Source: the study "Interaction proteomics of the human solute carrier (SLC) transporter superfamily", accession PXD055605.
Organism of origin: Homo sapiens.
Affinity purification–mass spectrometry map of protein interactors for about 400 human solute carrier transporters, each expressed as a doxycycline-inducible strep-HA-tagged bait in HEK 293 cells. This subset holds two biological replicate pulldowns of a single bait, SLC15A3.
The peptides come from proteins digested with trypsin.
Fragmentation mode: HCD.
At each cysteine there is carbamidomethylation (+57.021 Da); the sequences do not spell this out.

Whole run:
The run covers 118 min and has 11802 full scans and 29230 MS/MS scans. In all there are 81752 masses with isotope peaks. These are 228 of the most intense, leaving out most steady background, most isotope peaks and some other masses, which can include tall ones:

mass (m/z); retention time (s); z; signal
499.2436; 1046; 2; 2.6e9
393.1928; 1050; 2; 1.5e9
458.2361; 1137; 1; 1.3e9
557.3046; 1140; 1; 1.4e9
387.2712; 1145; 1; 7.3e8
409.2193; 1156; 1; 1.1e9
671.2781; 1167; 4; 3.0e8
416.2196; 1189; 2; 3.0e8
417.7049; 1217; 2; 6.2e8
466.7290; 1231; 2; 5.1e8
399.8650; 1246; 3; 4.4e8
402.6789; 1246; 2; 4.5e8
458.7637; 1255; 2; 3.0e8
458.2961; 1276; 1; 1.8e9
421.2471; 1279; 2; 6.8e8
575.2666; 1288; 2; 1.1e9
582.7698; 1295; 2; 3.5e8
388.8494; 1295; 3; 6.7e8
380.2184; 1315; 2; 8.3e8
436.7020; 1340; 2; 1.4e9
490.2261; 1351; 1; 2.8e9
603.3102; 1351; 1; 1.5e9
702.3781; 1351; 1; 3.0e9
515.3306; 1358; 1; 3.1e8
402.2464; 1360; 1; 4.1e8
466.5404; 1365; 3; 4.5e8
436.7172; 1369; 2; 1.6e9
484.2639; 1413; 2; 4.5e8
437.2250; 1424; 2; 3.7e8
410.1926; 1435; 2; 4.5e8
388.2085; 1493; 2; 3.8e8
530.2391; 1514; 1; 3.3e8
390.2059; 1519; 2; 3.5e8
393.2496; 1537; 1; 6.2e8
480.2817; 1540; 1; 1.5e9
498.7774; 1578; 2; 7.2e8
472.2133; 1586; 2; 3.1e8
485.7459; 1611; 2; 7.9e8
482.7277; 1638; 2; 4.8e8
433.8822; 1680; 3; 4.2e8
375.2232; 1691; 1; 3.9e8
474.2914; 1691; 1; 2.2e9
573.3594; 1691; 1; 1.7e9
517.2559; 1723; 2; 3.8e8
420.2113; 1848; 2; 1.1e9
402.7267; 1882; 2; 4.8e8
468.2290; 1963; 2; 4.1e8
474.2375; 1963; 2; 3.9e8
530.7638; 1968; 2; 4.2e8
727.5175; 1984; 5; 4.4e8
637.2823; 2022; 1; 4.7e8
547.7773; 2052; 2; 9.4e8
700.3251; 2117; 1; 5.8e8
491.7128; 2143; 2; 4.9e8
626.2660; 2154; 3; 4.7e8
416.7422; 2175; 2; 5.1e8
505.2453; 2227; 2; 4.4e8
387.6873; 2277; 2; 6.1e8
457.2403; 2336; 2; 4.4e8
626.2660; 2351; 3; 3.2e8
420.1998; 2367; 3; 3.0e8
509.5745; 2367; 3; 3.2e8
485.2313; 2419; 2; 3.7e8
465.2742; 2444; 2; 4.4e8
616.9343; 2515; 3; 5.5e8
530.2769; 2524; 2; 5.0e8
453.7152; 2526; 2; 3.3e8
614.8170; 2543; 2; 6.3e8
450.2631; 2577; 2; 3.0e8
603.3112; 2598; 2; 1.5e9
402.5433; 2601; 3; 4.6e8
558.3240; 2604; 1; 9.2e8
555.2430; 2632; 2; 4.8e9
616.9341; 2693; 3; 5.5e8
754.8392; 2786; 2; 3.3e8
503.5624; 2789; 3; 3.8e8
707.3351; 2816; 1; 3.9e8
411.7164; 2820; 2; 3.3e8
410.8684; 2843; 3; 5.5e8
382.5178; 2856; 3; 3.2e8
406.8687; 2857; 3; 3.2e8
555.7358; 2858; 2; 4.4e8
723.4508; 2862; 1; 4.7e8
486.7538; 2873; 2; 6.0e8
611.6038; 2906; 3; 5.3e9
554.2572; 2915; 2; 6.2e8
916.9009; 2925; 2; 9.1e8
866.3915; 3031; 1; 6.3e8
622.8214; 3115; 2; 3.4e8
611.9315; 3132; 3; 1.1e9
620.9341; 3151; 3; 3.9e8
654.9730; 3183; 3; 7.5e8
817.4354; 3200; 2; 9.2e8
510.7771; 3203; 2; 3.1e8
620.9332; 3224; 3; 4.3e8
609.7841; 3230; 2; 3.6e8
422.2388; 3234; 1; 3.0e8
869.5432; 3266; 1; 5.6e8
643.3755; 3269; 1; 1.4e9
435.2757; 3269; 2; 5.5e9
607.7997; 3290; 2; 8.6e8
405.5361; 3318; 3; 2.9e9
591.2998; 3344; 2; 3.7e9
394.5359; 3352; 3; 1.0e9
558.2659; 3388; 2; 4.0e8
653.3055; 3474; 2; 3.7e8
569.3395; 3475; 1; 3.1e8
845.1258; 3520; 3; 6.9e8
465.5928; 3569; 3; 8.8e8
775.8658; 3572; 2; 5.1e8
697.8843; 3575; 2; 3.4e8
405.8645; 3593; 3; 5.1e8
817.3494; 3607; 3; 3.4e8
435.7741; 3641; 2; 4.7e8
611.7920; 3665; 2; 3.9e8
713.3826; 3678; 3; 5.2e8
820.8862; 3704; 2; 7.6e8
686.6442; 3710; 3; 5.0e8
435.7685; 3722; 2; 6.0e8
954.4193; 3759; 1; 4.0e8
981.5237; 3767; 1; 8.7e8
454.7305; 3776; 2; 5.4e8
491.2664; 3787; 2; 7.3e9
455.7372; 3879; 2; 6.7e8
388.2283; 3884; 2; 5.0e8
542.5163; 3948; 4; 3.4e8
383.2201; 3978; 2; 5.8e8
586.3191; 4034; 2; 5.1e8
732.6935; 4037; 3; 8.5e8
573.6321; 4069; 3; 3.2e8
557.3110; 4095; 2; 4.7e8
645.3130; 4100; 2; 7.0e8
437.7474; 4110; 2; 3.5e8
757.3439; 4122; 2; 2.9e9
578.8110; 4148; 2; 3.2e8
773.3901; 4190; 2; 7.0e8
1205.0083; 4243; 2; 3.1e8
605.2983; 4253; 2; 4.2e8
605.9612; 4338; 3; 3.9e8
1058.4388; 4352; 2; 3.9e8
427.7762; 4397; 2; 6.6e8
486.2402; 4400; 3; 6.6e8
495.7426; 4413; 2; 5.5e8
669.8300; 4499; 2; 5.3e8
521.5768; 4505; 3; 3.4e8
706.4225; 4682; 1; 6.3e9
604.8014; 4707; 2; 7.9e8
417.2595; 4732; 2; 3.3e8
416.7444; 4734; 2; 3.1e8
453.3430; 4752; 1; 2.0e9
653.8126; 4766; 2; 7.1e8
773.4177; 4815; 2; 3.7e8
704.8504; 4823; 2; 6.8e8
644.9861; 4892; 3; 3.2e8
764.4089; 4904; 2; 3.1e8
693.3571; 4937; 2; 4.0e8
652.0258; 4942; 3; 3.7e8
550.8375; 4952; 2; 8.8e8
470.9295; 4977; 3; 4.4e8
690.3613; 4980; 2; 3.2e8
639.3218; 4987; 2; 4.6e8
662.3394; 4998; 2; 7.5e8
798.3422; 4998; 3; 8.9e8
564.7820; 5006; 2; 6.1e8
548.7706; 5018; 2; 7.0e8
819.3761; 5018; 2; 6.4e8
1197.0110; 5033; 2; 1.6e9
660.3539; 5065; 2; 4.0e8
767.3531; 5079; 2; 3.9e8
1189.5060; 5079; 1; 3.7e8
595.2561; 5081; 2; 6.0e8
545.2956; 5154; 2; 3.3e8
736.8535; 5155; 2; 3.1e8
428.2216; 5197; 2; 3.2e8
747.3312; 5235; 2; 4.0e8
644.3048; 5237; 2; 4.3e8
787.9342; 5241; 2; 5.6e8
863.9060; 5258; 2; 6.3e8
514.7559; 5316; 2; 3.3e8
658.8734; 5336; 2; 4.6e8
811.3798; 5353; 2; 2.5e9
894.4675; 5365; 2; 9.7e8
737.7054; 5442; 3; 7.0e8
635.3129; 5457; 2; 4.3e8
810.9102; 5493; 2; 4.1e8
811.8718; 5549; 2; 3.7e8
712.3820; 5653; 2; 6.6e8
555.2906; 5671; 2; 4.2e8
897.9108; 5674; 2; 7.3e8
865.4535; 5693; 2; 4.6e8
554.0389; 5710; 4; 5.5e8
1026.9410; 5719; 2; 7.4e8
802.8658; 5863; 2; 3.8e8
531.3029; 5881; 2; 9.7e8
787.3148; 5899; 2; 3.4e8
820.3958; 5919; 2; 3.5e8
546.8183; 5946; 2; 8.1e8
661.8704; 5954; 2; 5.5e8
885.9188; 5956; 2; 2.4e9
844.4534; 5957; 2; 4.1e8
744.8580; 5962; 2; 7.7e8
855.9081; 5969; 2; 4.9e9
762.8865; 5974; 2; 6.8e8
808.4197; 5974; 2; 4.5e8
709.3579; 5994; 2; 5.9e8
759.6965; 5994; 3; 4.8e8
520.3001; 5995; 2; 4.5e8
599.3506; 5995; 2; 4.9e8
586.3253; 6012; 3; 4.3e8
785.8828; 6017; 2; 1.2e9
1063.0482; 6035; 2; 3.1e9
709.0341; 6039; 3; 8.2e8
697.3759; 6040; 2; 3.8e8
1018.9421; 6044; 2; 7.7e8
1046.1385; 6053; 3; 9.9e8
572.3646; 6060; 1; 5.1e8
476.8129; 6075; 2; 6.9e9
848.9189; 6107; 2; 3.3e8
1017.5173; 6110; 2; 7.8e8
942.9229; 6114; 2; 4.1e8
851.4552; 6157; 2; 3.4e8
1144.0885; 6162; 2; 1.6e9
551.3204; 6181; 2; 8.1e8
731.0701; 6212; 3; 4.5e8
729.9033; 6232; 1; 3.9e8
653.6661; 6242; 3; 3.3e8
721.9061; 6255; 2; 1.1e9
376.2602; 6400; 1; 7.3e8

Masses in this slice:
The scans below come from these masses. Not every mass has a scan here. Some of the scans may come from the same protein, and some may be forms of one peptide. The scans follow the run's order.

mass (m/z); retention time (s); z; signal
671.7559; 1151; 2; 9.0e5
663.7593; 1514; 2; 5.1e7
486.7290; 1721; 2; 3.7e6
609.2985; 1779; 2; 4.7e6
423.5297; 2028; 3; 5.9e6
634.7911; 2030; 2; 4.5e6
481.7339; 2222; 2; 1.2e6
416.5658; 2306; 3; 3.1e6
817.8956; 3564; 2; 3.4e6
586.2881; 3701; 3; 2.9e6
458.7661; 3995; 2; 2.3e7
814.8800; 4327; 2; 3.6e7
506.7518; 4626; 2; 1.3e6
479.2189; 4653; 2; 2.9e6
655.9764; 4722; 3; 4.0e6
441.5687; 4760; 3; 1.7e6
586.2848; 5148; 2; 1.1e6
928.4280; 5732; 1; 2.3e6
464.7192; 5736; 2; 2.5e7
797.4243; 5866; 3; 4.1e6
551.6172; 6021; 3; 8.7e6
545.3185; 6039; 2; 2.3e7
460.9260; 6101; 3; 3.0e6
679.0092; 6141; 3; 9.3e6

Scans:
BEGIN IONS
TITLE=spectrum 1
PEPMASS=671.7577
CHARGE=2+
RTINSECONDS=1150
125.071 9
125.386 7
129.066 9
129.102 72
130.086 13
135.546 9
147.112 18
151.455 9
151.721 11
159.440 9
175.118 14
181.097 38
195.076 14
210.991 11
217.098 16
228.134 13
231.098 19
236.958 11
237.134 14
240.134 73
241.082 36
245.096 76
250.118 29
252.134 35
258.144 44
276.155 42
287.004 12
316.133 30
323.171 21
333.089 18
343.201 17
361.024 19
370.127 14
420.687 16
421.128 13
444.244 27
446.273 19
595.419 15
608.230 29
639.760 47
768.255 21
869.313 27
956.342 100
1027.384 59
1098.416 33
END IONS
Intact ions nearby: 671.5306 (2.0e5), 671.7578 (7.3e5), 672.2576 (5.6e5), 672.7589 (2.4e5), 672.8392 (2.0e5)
Candidates, best first:
1. M[Oxidation]PAASTCCGDEK - firm
From: Protein transport protein Sec16A (SEC16A, O15027)
Ion assignments:
147.112	y1
276.155	y2
608.230	y5
768.255	y6
869.313	y7
956.342	y8
1027.384	y9
1098.416	y10
245.096	b2
316.133	b3
129.102	y1-H2O
130.086	y1-NH3
258.144	y2-H2O
181.097	b2-CH4SO
252.134	b3-CH4SO
323.171	b4-CH4SO
217.098	a2
639.760	parent-CH4SO 2+
240.134	internal-PAA

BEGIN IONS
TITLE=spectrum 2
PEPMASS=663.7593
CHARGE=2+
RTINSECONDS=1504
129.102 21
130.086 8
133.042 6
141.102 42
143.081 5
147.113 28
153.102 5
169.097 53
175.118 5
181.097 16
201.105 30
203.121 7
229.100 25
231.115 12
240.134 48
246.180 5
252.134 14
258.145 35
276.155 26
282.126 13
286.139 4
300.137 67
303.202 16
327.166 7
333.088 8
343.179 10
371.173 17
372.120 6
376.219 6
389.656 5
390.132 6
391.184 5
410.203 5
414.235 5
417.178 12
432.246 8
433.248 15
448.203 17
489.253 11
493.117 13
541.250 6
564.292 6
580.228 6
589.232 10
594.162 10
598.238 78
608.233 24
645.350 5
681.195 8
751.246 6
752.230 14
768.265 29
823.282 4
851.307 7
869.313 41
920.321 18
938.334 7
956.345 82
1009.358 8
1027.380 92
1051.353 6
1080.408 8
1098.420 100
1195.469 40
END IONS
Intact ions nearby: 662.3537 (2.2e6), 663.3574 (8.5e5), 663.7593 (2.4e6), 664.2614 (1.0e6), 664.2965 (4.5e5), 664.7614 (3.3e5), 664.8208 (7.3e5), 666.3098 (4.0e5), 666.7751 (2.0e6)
Compared with scan 1, this peptide measures about 16.00 Da lighter. The peaks in common include that scan's y1, y2, y5, y6, y7, y8, y9 and y10. Moved by the same mass: that scan's b2 to 229.100, b3 to 300.137.
Candidates, best first:
1. MPAASTCCGDEK - firm
From: Protein transport protein Sec16A (SEC16A, O15027)
Ion assignments:
147.113	y1
276.155	y2
391.184	y3
448.203	y4
608.233	y5
768.265	y6
869.313	y7
956.345	y8
1027.380	y9
1098.420	y10
1195.469	y11
598.238	y11 2+
229.100	b2
300.137	b3
371.173	b4
129.102	y1-H2O
130.086	y1-NH3
258.145	y2-H2O
851.307	y7-H2O
938.334	y8-H2O
1080.408	y10-H2O
589.232	y11-H2O 2+
282.126	b3-H2O
201.105	a2
343.179	a4
141.102	internal-PA-CO
143.081	internal-AA
169.097	internal-PA
240.134	internal-PAA
327.166	internal-PAAS
333.088	internal-CGD
493.117	internal-CCGD
133.042	Imm-C(cam)

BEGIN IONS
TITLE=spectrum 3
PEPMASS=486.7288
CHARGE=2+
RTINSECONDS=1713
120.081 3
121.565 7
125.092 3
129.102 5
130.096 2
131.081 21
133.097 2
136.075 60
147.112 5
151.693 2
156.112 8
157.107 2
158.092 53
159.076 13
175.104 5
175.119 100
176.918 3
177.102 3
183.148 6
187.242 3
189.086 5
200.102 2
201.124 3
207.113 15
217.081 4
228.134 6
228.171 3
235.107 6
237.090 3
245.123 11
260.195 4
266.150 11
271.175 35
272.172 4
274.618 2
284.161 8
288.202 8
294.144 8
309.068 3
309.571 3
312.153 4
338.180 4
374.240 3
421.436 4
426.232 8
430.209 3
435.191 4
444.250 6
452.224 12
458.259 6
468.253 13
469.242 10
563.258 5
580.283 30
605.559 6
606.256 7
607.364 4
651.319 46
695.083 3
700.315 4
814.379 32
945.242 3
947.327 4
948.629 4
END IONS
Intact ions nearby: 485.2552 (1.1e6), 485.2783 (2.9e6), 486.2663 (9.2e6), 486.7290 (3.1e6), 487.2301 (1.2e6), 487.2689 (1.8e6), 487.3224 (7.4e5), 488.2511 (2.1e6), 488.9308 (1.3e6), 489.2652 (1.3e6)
Candidates, best first:
1. SAYAQNYR - firm
From: Protein transport protein Sec16A (SEC16A, O15027)
Ion assignments:
175.119	y1
338.180	y2
452.224	y3
580.283	y4
651.319	y5
814.379	y6
159.076	b2
157.107	y1-H2O
158.092	y1-NH3
563.258	y4-NH3
131.081	a2
294.144	a3
200.102	internal-AQ
207.113	internal-AY-CO
235.107	internal-AY
136.075	Imm-Y

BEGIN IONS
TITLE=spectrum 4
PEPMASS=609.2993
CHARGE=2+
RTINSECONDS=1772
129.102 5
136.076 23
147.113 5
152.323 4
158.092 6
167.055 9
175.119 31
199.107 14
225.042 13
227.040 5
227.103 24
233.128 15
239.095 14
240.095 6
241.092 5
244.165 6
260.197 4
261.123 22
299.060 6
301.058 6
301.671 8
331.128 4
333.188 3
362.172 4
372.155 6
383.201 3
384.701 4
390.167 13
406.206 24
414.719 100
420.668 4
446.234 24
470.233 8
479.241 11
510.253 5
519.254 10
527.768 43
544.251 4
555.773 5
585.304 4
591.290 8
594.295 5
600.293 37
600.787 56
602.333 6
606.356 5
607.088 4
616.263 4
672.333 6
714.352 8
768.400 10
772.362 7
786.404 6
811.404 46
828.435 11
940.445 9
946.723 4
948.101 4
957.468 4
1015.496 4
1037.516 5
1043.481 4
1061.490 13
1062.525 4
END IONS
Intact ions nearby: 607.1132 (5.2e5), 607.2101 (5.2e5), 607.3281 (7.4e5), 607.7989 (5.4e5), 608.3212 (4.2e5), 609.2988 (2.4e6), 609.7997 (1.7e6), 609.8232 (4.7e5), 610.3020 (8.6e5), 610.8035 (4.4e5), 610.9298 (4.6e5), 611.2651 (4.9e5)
Candidates, best first:
1. YPEPERPSSR - firm
From: Protein transport protein Sec16A (SEC16A, O15027)
Ion assignments:
175.119	y1
446.234	y4
602.333	y5
301.671	y5 2+
828.435	y7
414.719	y7 2+
957.468	y8
479.241	y8 2+
527.768	y9 2+
261.123	b2
390.167	b3
616.263	b5
772.362	b6
1043.481	b9
158.092	y1-NH3
585.304	y5-NH3
714.352	y6-NH3
811.404	y7-NH3
406.206	y7-NH3 2+
940.445	y8-NH3
470.233	y8-H2O 2+
1037.516	y9-NH3
519.254	y9-NH3 2+
372.155	b3-H2O
233.128	a2
362.172	a3
600.293	parent-H2O 2+
600.787	parent-NH3 2+
199.107	internal-PE-CO
227.103	internal-PE
383.201	internal-PER
136.076	Imm-Y

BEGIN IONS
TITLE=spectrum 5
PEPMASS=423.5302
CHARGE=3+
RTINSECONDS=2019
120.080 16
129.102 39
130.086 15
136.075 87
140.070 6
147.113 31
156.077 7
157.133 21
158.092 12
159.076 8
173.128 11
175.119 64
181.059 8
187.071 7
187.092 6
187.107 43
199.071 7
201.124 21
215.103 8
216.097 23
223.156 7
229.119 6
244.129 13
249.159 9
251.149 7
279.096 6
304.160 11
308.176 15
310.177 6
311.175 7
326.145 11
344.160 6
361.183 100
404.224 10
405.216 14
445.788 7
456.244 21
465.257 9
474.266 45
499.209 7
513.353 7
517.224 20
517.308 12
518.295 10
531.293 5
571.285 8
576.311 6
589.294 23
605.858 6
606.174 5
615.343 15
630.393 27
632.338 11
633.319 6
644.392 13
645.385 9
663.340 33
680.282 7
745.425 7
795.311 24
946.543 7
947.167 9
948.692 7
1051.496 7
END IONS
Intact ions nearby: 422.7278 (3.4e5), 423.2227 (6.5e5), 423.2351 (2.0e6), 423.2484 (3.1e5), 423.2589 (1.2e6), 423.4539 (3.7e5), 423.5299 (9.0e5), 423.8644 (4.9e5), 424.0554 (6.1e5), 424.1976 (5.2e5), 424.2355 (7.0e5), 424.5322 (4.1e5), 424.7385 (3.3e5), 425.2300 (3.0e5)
Candidates, best first:
1. KDEGSYDLGER - firm
From: Syndecan-2 (SDC2, P34741)
Ion assignments:
175.119	y1
304.160	y2
361.183	y3
474.266	y4
589.294	y5
244.129	b2
187.092	b3 2+
517.224	b5
680.282	b6
795.311	b7
158.092	y1-NH3
344.160	y3-NH3
571.285	y5-H2O
499.209	b5-H2O
159.076	internal-EG-CO
187.071	internal-EG
201.124	internal-DL-CO
229.119	internal-DL
279.096	internal-YD
136.075	Imm-Y

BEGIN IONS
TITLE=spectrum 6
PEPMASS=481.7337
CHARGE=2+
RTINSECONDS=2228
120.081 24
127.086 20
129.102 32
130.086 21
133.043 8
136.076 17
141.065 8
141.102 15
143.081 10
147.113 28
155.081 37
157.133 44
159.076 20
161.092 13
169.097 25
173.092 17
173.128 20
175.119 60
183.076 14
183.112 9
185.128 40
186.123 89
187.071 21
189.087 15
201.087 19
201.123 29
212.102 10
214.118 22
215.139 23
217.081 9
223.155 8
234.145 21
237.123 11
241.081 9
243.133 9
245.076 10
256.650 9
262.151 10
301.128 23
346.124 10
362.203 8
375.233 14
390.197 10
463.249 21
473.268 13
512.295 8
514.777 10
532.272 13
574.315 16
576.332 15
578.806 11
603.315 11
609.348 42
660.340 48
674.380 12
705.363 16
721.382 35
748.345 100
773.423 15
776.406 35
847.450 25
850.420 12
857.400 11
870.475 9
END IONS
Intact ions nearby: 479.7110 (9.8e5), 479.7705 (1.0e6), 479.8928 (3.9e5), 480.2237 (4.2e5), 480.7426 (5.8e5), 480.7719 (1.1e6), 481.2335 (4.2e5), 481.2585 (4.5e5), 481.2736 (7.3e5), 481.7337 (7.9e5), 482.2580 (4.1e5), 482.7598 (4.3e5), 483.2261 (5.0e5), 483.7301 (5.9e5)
Candidates, best first:
1. GEAMALNEK - good
From: G protein-coupled receptor kinase 6 (GRK6, P43250) (or a close relative)
Ion assignments:
147.113	y1
390.197	y3
574.315	y5
705.363	y6
776.406	y7
187.071	b2
129.102	y1-H2O
130.086	y1-NH3
159.076	a2

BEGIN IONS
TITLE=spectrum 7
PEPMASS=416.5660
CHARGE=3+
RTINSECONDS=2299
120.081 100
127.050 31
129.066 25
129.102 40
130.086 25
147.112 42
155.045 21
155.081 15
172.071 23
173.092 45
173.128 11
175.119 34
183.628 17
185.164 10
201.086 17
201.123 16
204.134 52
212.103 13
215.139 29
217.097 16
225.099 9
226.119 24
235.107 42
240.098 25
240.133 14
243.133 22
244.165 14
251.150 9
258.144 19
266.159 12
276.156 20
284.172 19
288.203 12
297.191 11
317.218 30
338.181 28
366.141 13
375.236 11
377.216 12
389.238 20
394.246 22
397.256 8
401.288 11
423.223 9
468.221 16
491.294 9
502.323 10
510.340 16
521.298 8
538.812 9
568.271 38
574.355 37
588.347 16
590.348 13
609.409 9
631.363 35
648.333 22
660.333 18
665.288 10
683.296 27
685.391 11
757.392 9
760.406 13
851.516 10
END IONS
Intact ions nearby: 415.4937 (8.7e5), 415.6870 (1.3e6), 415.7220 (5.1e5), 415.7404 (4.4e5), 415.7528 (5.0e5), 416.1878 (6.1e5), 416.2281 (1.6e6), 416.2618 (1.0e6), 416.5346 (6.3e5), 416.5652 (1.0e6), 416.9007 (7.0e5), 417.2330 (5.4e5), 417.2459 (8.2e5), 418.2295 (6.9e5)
Candidates, best first:
1. KAPPPPPTSMPK - good
2. GNPQNQVLLHK - speculative
The evidence is split between these peptides.
From: Protein transport protein Sec16A (SEC16A, O15027)
Ion assignments, taking the likeliest candidate:
147.112	y1
244.165	y2
660.333	y6
757.392	y7
297.191	b3
394.246	b4
491.294	b5
588.347	b6
685.391	b7
129.102	y1-H2O
130.086	y1-NH3
377.216	b4-NH3

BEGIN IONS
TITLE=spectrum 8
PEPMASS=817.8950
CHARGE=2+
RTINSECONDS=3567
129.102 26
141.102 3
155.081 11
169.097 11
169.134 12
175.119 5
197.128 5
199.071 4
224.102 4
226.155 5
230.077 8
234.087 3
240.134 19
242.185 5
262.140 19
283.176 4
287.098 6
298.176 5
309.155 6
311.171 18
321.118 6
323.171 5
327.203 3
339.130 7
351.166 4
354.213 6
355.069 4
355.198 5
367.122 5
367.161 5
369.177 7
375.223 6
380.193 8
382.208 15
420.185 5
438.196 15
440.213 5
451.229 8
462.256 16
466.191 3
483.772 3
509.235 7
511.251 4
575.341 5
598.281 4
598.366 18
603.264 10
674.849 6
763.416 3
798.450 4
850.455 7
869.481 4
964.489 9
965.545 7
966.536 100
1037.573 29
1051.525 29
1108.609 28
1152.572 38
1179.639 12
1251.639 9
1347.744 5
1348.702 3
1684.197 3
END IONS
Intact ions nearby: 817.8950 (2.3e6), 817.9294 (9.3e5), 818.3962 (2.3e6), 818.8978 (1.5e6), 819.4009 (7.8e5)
Candidates, best first:
1. DNGPVTSNSSTLSLKD - firm
From: TLC domain-containing protein 2 (TLCD2, A6NGC4)
Ion assignments:
262.140	y2
375.223	y3
462.256	y4
575.341	y5
763.416	y7
850.455	y8
964.489	y9
1051.525	y10
1152.572	y11
1251.639	y12
1348.702	y13
674.849	y13 2+
230.077	b2
287.098	b3
367.122	b4-NH3
466.191	b5-NH3
298.176	internal-PVT
355.198	internal-GPVT

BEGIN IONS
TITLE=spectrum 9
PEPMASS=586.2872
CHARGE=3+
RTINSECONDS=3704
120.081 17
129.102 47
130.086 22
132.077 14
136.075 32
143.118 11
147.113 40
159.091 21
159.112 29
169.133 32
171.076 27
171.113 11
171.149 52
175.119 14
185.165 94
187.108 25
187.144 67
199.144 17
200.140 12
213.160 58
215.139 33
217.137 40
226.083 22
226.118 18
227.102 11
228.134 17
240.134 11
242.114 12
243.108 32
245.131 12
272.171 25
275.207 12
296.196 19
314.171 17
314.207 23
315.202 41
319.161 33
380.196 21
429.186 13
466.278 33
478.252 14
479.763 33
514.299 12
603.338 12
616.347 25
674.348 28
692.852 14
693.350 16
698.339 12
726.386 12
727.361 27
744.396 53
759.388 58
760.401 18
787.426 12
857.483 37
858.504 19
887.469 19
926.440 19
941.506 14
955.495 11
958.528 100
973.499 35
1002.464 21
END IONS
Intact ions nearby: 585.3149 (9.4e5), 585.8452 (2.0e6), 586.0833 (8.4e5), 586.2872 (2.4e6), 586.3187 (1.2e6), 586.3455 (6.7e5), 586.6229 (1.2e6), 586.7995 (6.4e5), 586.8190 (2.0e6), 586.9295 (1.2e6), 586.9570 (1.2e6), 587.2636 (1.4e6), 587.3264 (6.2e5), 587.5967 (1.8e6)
Candidates, best first:
1. NQWVNLNEPEEEKK - good
From: Protein transport protein Sec16A (SEC16A, O15027)
Ion assignments:
147.113	y1
275.207	y2
759.388	y6
380.196	y6 2+
1002.464	y8
243.108	b2
429.186	b3
129.102	y1-H2O
130.086	y1-NH3
226.083	b2-NH3
159.091	Imm-W

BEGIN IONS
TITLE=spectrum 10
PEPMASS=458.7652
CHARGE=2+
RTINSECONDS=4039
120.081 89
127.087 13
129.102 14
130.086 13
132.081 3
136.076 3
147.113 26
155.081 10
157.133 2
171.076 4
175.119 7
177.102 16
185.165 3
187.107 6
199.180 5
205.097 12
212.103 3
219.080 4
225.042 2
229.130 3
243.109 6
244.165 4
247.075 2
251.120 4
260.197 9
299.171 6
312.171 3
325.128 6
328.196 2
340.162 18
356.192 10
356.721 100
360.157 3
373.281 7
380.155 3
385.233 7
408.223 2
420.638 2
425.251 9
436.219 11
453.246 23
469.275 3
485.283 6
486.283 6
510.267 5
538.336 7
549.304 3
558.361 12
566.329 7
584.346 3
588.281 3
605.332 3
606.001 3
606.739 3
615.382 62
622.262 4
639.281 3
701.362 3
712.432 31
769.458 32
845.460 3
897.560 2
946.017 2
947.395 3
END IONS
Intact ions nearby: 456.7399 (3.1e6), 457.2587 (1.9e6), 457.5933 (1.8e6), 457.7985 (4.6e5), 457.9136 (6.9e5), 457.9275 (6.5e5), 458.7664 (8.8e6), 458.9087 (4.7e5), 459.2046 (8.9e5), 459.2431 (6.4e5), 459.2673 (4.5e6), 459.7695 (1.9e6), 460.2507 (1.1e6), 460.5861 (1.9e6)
Candidates, best first:
1. FGPGGQLIK - firm
From: Protein transport protein Sec16A (SEC16A, O15027)
Ion assignments:
147.113	y1
260.197	y2
373.281	y3
558.361	y5
615.382	y6
712.432	y7
356.721	y7 2+
769.458	y8
385.233	y8 2+
205.097	b2
129.102	y1-H2O
130.086	y1-NH3
177.102	a2
127.087	internal-GP-CO
155.081	internal-GP
212.103	internal-GPG
243.109	internal-GGQ
299.171	internal-GQL
340.162	internal-PGGQ
356.192	internal-GGQL
453.246	internal-PGGQL
566.329	internal-PGGQLI
120.081	Imm-F

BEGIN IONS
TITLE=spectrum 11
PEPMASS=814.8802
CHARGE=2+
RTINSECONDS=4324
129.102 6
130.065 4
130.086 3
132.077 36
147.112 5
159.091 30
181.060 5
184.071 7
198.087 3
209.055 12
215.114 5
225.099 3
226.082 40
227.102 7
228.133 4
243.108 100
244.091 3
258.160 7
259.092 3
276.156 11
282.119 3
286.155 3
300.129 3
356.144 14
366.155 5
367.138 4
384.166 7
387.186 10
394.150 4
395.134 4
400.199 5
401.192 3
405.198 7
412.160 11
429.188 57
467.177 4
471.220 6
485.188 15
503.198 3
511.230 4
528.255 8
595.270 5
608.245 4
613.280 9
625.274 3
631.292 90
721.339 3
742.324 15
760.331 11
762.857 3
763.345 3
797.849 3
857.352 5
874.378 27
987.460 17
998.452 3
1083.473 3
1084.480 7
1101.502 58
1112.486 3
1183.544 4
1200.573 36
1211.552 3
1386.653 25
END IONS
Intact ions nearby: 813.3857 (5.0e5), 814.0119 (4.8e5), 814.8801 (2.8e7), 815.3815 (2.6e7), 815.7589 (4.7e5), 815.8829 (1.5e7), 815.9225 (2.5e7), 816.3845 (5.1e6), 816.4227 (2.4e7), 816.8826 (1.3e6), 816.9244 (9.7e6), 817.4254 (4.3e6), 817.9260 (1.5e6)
Against scan 9, this peptide measures about 128.09 Da lighter. The peaks in common include that scan's b2, b3 and y1. Shifted by that mass: that scan's y6 to 631.292 (y5 here), y8 to 874.378 (y7 here).
Candidates, best first:
1. NQWVNLNEPEEEK - firm
From: Protein transport protein Sec16A (SEC16A, O15027)
Ion assignments:
147.112	y1
276.156	y2
405.198	y3
631.292	y5
760.331	y6
874.378	y7
987.460	y8
1101.502	y9
1200.573	y10
1386.653	y11
243.108	b2
429.188	b3
528.255	b4
129.102	y1-H2O
130.086	y1-NH3
387.186	y3-H2O
613.280	y5-H2O
742.324	y6-H2O
857.352	y7-NH3
1084.480	y9-NH3
1183.544	y10-NH3
225.099	b2-H2O
226.082	b2-NH3
412.160	b3-NH3
511.230	b4-NH3
625.274	b5-NH3
215.114	a2
401.192	a3
227.102	internal-EP
228.133	internal-NL
244.091	internal-NE
258.160	internal-WV-CO
259.092	internal-EE
286.155	internal-WV
356.144	internal-EPE
400.199	internal-WVN
471.220	internal-NLNE
485.188	internal-EPEE
159.091	Imm-W

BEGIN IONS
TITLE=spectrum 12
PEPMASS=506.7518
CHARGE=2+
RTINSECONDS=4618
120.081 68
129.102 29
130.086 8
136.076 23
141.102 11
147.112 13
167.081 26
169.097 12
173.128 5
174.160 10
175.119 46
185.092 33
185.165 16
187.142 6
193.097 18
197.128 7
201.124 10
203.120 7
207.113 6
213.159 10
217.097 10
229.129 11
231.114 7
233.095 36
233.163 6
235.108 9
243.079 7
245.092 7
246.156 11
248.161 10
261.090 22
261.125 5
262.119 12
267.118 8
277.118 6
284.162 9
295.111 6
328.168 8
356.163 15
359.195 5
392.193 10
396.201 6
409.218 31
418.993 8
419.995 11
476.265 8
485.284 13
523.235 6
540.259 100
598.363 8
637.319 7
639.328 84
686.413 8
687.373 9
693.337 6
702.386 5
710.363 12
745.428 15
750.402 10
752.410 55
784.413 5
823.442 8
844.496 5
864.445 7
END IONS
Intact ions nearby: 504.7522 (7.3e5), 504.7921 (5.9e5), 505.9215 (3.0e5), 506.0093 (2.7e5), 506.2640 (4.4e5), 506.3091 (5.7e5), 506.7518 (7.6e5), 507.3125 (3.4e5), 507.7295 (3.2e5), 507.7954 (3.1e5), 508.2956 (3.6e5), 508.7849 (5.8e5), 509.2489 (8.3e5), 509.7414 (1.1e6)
Candidates, best first:
1. EMLVMYAR - firm
From: Phospholipid-transporting ATPase ABCA3 (ABCA3, Q99758)
Ion assignments:
175.119	y1
246.156	y2
409.218	y3
540.259	y4
639.328	y5
752.410	y6
261.090	b2
229.129	y2-NH3
392.193	y3-NH3
523.235	y4-NH3
262.119	y4-NH3 2+
243.079	b2-H2O
356.163	b3-H2O
233.095	a2
185.165	internal-LV-CO
203.120	internal-VM-CO
207.113	internal-YA-CO
213.159	internal-LV
231.114	internal-VM
235.108	internal-YA
267.118	internal-MY-CO
295.111	internal-MY
136.076	Imm-Y

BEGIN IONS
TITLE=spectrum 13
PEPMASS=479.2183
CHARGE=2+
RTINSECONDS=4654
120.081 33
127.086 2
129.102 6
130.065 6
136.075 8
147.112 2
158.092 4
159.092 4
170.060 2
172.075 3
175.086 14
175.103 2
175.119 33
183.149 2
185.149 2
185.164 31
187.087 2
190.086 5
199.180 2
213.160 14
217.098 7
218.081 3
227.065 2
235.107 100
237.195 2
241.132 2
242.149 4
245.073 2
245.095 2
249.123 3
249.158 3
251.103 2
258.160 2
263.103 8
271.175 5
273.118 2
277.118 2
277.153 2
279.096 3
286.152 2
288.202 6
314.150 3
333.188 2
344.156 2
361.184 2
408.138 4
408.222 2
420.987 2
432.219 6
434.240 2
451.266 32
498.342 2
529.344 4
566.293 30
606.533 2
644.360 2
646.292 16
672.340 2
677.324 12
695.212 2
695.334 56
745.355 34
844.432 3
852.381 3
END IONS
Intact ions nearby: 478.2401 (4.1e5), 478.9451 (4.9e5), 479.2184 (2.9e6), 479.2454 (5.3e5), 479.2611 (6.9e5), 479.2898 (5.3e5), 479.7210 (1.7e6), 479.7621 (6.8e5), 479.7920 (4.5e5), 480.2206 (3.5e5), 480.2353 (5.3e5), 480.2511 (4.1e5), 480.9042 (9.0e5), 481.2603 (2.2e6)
Candidates, best first:
1. DFEDYIR - firm
From: Phospholipid-transporting ATPase ABCA3 (ABCA3, Q99758)
Ion assignments:
175.119	y1
288.202	y2
451.266	y3
566.293	y4
695.334	y5
263.103	b2
158.092	y1-NH3
271.175	y2-NH3
434.240	y3-NH3
677.324	y5-H2O
245.095	b2-H2O
235.107	a2
249.123	internal-FE-CO
249.158	internal-YI-CO
251.103	internal-DY-CO
277.118	internal-FE
277.153	internal-YI
279.096	internal-DY
408.138	internal-EDY
120.081	Imm-F
136.075	Imm-Y

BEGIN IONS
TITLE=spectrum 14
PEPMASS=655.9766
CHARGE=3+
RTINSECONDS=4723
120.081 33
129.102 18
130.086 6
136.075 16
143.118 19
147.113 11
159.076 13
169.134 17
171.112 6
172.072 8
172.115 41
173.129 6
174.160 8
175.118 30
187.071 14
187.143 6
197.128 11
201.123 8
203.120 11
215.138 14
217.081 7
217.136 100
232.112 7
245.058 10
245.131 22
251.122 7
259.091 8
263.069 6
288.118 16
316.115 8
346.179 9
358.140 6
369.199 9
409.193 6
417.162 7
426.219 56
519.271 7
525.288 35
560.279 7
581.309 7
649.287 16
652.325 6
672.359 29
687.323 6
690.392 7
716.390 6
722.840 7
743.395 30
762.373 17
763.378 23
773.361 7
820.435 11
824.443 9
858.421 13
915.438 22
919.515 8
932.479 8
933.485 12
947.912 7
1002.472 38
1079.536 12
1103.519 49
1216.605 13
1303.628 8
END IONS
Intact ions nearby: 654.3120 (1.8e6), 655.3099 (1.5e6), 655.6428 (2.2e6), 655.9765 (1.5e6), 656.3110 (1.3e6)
Candidates, best first:
1. MLTGEESLTSGDAFVGGHR isolated at M+2 - firm
From: Phospholipid-transporting ATPase ABCA3 (ABCA3, Q99758)
Ion assignments:
175.118	y1
369.199	y3
426.219	y4
525.288	y5
672.359	y6
743.395	y7
858.421	y8
915.438	y9
1002.472	y10
1103.519	y11
1216.605	y12
1303.628	y13
652.325	y13 2+
245.131	b2
346.179	b3
409.193	y4-NH3
217.136	a2
159.076	internal-TG
173.129	internal-SL-CO
187.071	internal-GE
187.143	internal-LT-CO
197.128	internal-LT-H2O
201.123	internal-SL
215.138	internal-LT
217.081	internal-ES
259.091	internal-EE
288.118	internal-TGE
316.115	internal-GEE
417.162	internal-TGEE
120.081	Imm-F

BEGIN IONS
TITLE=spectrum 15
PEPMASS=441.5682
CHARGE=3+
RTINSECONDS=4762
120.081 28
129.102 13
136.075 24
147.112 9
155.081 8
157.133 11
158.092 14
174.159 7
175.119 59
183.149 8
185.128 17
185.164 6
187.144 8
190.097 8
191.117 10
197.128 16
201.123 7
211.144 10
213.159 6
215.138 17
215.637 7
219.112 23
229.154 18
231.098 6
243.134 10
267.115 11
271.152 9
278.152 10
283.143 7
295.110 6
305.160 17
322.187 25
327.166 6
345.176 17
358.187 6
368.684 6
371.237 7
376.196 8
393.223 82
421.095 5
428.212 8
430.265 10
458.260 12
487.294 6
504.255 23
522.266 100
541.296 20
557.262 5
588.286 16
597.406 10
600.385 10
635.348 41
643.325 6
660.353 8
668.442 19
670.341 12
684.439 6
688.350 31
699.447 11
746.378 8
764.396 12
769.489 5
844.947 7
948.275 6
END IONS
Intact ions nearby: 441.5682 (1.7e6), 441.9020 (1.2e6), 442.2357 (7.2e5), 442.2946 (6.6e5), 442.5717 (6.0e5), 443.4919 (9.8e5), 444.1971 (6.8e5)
Candidates, best first: unassigned

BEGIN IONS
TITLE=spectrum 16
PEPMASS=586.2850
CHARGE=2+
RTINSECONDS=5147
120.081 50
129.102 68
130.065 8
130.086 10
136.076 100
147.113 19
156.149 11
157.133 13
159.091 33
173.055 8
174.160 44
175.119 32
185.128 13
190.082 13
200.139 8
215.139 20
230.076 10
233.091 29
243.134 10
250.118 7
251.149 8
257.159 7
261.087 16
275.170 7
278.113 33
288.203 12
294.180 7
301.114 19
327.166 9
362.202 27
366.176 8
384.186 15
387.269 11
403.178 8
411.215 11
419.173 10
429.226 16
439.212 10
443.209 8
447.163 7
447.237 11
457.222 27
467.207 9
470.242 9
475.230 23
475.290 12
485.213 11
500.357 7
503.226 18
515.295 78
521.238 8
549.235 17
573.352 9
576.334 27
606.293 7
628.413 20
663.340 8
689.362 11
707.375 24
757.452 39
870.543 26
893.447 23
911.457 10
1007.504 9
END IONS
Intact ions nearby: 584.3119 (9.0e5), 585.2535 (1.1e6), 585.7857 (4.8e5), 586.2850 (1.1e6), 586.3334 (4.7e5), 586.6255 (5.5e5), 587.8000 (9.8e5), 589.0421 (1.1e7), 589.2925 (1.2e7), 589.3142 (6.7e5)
Candidates, best first:
1. YNWMTLSQK isolated at M+1 - firm
From: Phospholipid-transporting ATPase ABCA3 (ABCA3, Q99758)
Ion assignments:
147.113	y1
275.170	y2
362.202	y3
475.290	y4
576.334	y5
707.375	y6
893.447	y7
447.237	y7 2+
1007.504	y8
278.113	b2
129.102	y1-H2O
130.086	y1-NH3
257.159	y2-H2O
689.362	y6-H2O
261.087	b2-NH3
447.163	b3-NH3
250.118	a2
419.173	internal-WMT
136.076	Imm-Y
159.091	Imm-W

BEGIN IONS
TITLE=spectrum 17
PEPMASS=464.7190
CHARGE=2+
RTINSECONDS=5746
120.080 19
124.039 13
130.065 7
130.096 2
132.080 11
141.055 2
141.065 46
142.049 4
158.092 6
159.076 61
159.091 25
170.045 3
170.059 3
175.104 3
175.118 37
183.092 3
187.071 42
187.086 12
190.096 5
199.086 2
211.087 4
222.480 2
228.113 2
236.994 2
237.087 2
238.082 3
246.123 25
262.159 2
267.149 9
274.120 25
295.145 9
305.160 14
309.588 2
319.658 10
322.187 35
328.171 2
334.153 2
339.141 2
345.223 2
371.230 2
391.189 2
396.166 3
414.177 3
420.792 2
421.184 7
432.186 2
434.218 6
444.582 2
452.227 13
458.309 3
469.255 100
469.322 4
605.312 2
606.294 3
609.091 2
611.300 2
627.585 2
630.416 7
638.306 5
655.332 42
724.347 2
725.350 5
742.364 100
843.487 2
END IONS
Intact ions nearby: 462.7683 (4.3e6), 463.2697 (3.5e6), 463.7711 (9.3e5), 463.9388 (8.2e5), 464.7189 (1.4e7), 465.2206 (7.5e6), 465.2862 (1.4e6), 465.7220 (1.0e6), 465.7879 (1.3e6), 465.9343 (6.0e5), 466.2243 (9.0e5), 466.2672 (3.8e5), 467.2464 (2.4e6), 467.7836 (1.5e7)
Candidates, best first:
1. GESWFFR - firm
From: Protein transport protein Sec16A (SEC16A, O15027)
Ion assignments:
175.118	y1
322.187	y2
469.255	y3
655.332	y4
328.171	y4 2+
742.364	y5
187.071	b2
158.092	y1-NH3
305.160	y2-NH3
452.227	y3-NH3
638.306	y4-NH3
319.658	y4-NH3 2+
159.076	a2
246.123	internal-SW-CO
267.149	internal-FF-CO
274.120	internal-SW
295.145	internal-FF
334.153	internal-WF
421.184	internal-SWF
120.080	Imm-F
159.091	Imm-W

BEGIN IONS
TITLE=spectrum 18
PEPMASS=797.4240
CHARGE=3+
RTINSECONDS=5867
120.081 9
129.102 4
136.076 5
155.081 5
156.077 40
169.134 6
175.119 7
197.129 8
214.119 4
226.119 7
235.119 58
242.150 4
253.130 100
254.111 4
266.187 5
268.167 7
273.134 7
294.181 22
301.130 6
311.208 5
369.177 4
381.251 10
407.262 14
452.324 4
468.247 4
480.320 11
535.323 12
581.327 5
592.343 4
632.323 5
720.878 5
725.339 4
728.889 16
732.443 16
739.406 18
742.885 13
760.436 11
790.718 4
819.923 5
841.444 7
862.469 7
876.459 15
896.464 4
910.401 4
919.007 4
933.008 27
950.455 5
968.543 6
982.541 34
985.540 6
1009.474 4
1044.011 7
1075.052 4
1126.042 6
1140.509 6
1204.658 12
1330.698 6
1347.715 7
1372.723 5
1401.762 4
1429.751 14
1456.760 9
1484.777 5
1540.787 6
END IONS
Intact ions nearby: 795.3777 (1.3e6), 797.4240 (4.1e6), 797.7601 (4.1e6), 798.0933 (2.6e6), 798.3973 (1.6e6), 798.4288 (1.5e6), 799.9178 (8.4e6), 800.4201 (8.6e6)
Candidates, best first:
1. SSPPVLQGPAPAGFSQHPGLLVPH - good
From: Protein transport protein Sec16A (SEC16A, O15027)
Ion assignments:
156.077	y1
253.130	y2
732.443	y7
1456.760	y14
728.889	y14 2+
841.444	y17 2+
739.406	y22 3+
369.177	b4
468.247	b5
581.327	b6
235.119	y2-H2O
896.464	y18-H2O 2+
254.111	b3-H2O
226.119	internal-GPA
268.167	internal-PGL
294.181	internal-PPV
381.251	internal-PGLL
407.262	internal-PPVL
480.320	internal-PGLLV
535.323	internal-PPVLQ
592.343	internal-PPVLQG
120.081	Imm-F

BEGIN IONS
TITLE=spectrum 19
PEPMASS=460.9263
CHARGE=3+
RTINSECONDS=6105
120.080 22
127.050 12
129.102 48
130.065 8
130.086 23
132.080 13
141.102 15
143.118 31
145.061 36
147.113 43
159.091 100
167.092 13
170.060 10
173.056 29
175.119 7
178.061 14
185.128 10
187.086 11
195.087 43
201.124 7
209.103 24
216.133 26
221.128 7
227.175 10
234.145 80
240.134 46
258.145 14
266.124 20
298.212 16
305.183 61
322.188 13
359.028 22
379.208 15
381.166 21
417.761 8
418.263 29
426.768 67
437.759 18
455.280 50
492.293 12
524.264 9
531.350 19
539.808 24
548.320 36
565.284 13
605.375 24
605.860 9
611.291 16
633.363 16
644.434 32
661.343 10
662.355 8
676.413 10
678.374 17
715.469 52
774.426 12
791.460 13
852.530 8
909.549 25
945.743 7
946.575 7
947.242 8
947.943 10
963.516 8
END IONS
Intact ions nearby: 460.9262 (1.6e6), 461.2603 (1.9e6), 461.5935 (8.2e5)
Candidates, best first:
1. N[Deamidated]GLWGHALLLASK - firm
From: Protein transport protein Sec16A (SEC16A, O15027)
Ion assignments:
147.113	y1
234.145	y2
305.183	y3
418.263	y4
531.350	y5
644.434	y6
715.469	y7
852.530	y8
426.768	y8 2+
909.549	y9
455.280	y9 2+
548.320	y10 2+
173.056	b2
129.102	y1-H2O
130.086	y1-NH3
216.133	y2-H2O
201.124	y4-NH3 2+
417.761	y8-H2O 2+
539.808	y10-NH3 2+
145.061	a2
258.145	a3
167.092	internal-GH-CO
185.128	internal-AL
195.087	internal-GH
209.103	internal-HA
227.175	internal-LL
266.124	internal-GHA
298.212	internal-ALL
322.188	internal-HAL
379.208	internal-GHAL
381.166	internal-WGH
159.091	Imm-W

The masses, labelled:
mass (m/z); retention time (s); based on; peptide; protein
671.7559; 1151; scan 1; M[Oxidation]PAASTCCGDEK; SEC16A
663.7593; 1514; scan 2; MPAASTCCGDEK; SEC16A
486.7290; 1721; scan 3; SAYAQNYR; SEC16A
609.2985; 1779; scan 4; YPEPERPSSR; SEC16A
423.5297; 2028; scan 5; KDEGSYDLGER; SDC2
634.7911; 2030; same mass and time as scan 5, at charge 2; KDEGSYDLGER; SDC2
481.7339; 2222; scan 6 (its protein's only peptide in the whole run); GEAMALNEK; GRK6 (or a close relative) (rests on one peptide)
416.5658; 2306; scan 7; KAPPPPPTSMPK; SEC16A
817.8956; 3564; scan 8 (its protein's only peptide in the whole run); DNGPVTSNSSTLSLKD; TLCD2 (rests on one peptide)
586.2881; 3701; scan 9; NQWVNLNEPEEEKK; SEC16A
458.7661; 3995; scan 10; FGPGGQLIK; SEC16A
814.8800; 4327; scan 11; NQWVNLNEPEEEK; SEC16A
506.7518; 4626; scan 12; EMLVMYAR; ABCA3
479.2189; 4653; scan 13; DFEDYIR; ABCA3
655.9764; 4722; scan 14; MLTGEESLTSGDAFVGGHR isolated at M+2; ABCA3
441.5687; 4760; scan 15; unknown; -
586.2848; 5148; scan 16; YNWMTLSQK isolated at M+1; ABCA3
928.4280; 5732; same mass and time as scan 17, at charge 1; GESWFFR; SEC16A
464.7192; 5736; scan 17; GESWFFR; SEC16A
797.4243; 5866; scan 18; SSPPVLQGPAPAGFSQHPGLLVPH; SEC16A
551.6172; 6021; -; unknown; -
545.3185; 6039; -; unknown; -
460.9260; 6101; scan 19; N[Deamidated]GLWGHALLLASK; SEC16A
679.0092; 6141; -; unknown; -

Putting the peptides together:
- Scans 1, 2, 3, 4, 7, 9, 10, 11, 17, 18 and 19: 10 peptides of Protein transport protein Sec16A (SEC16A, O15027). These scans cover residues 73-96, 1207-1224, 1454-1462, 1640-1652, 1686-1697, 2105-2111 and 2138-2162 of its 2357 residues.
- Scans 12, 13, 14 and 16: 4 peptides of Phospholipid-transporting ATPase ABCA3 (ABCA3, Q99758). These scans cover residues 115-121, 396-404, 1428-1446 and 1475-1482 of its 1704 residues.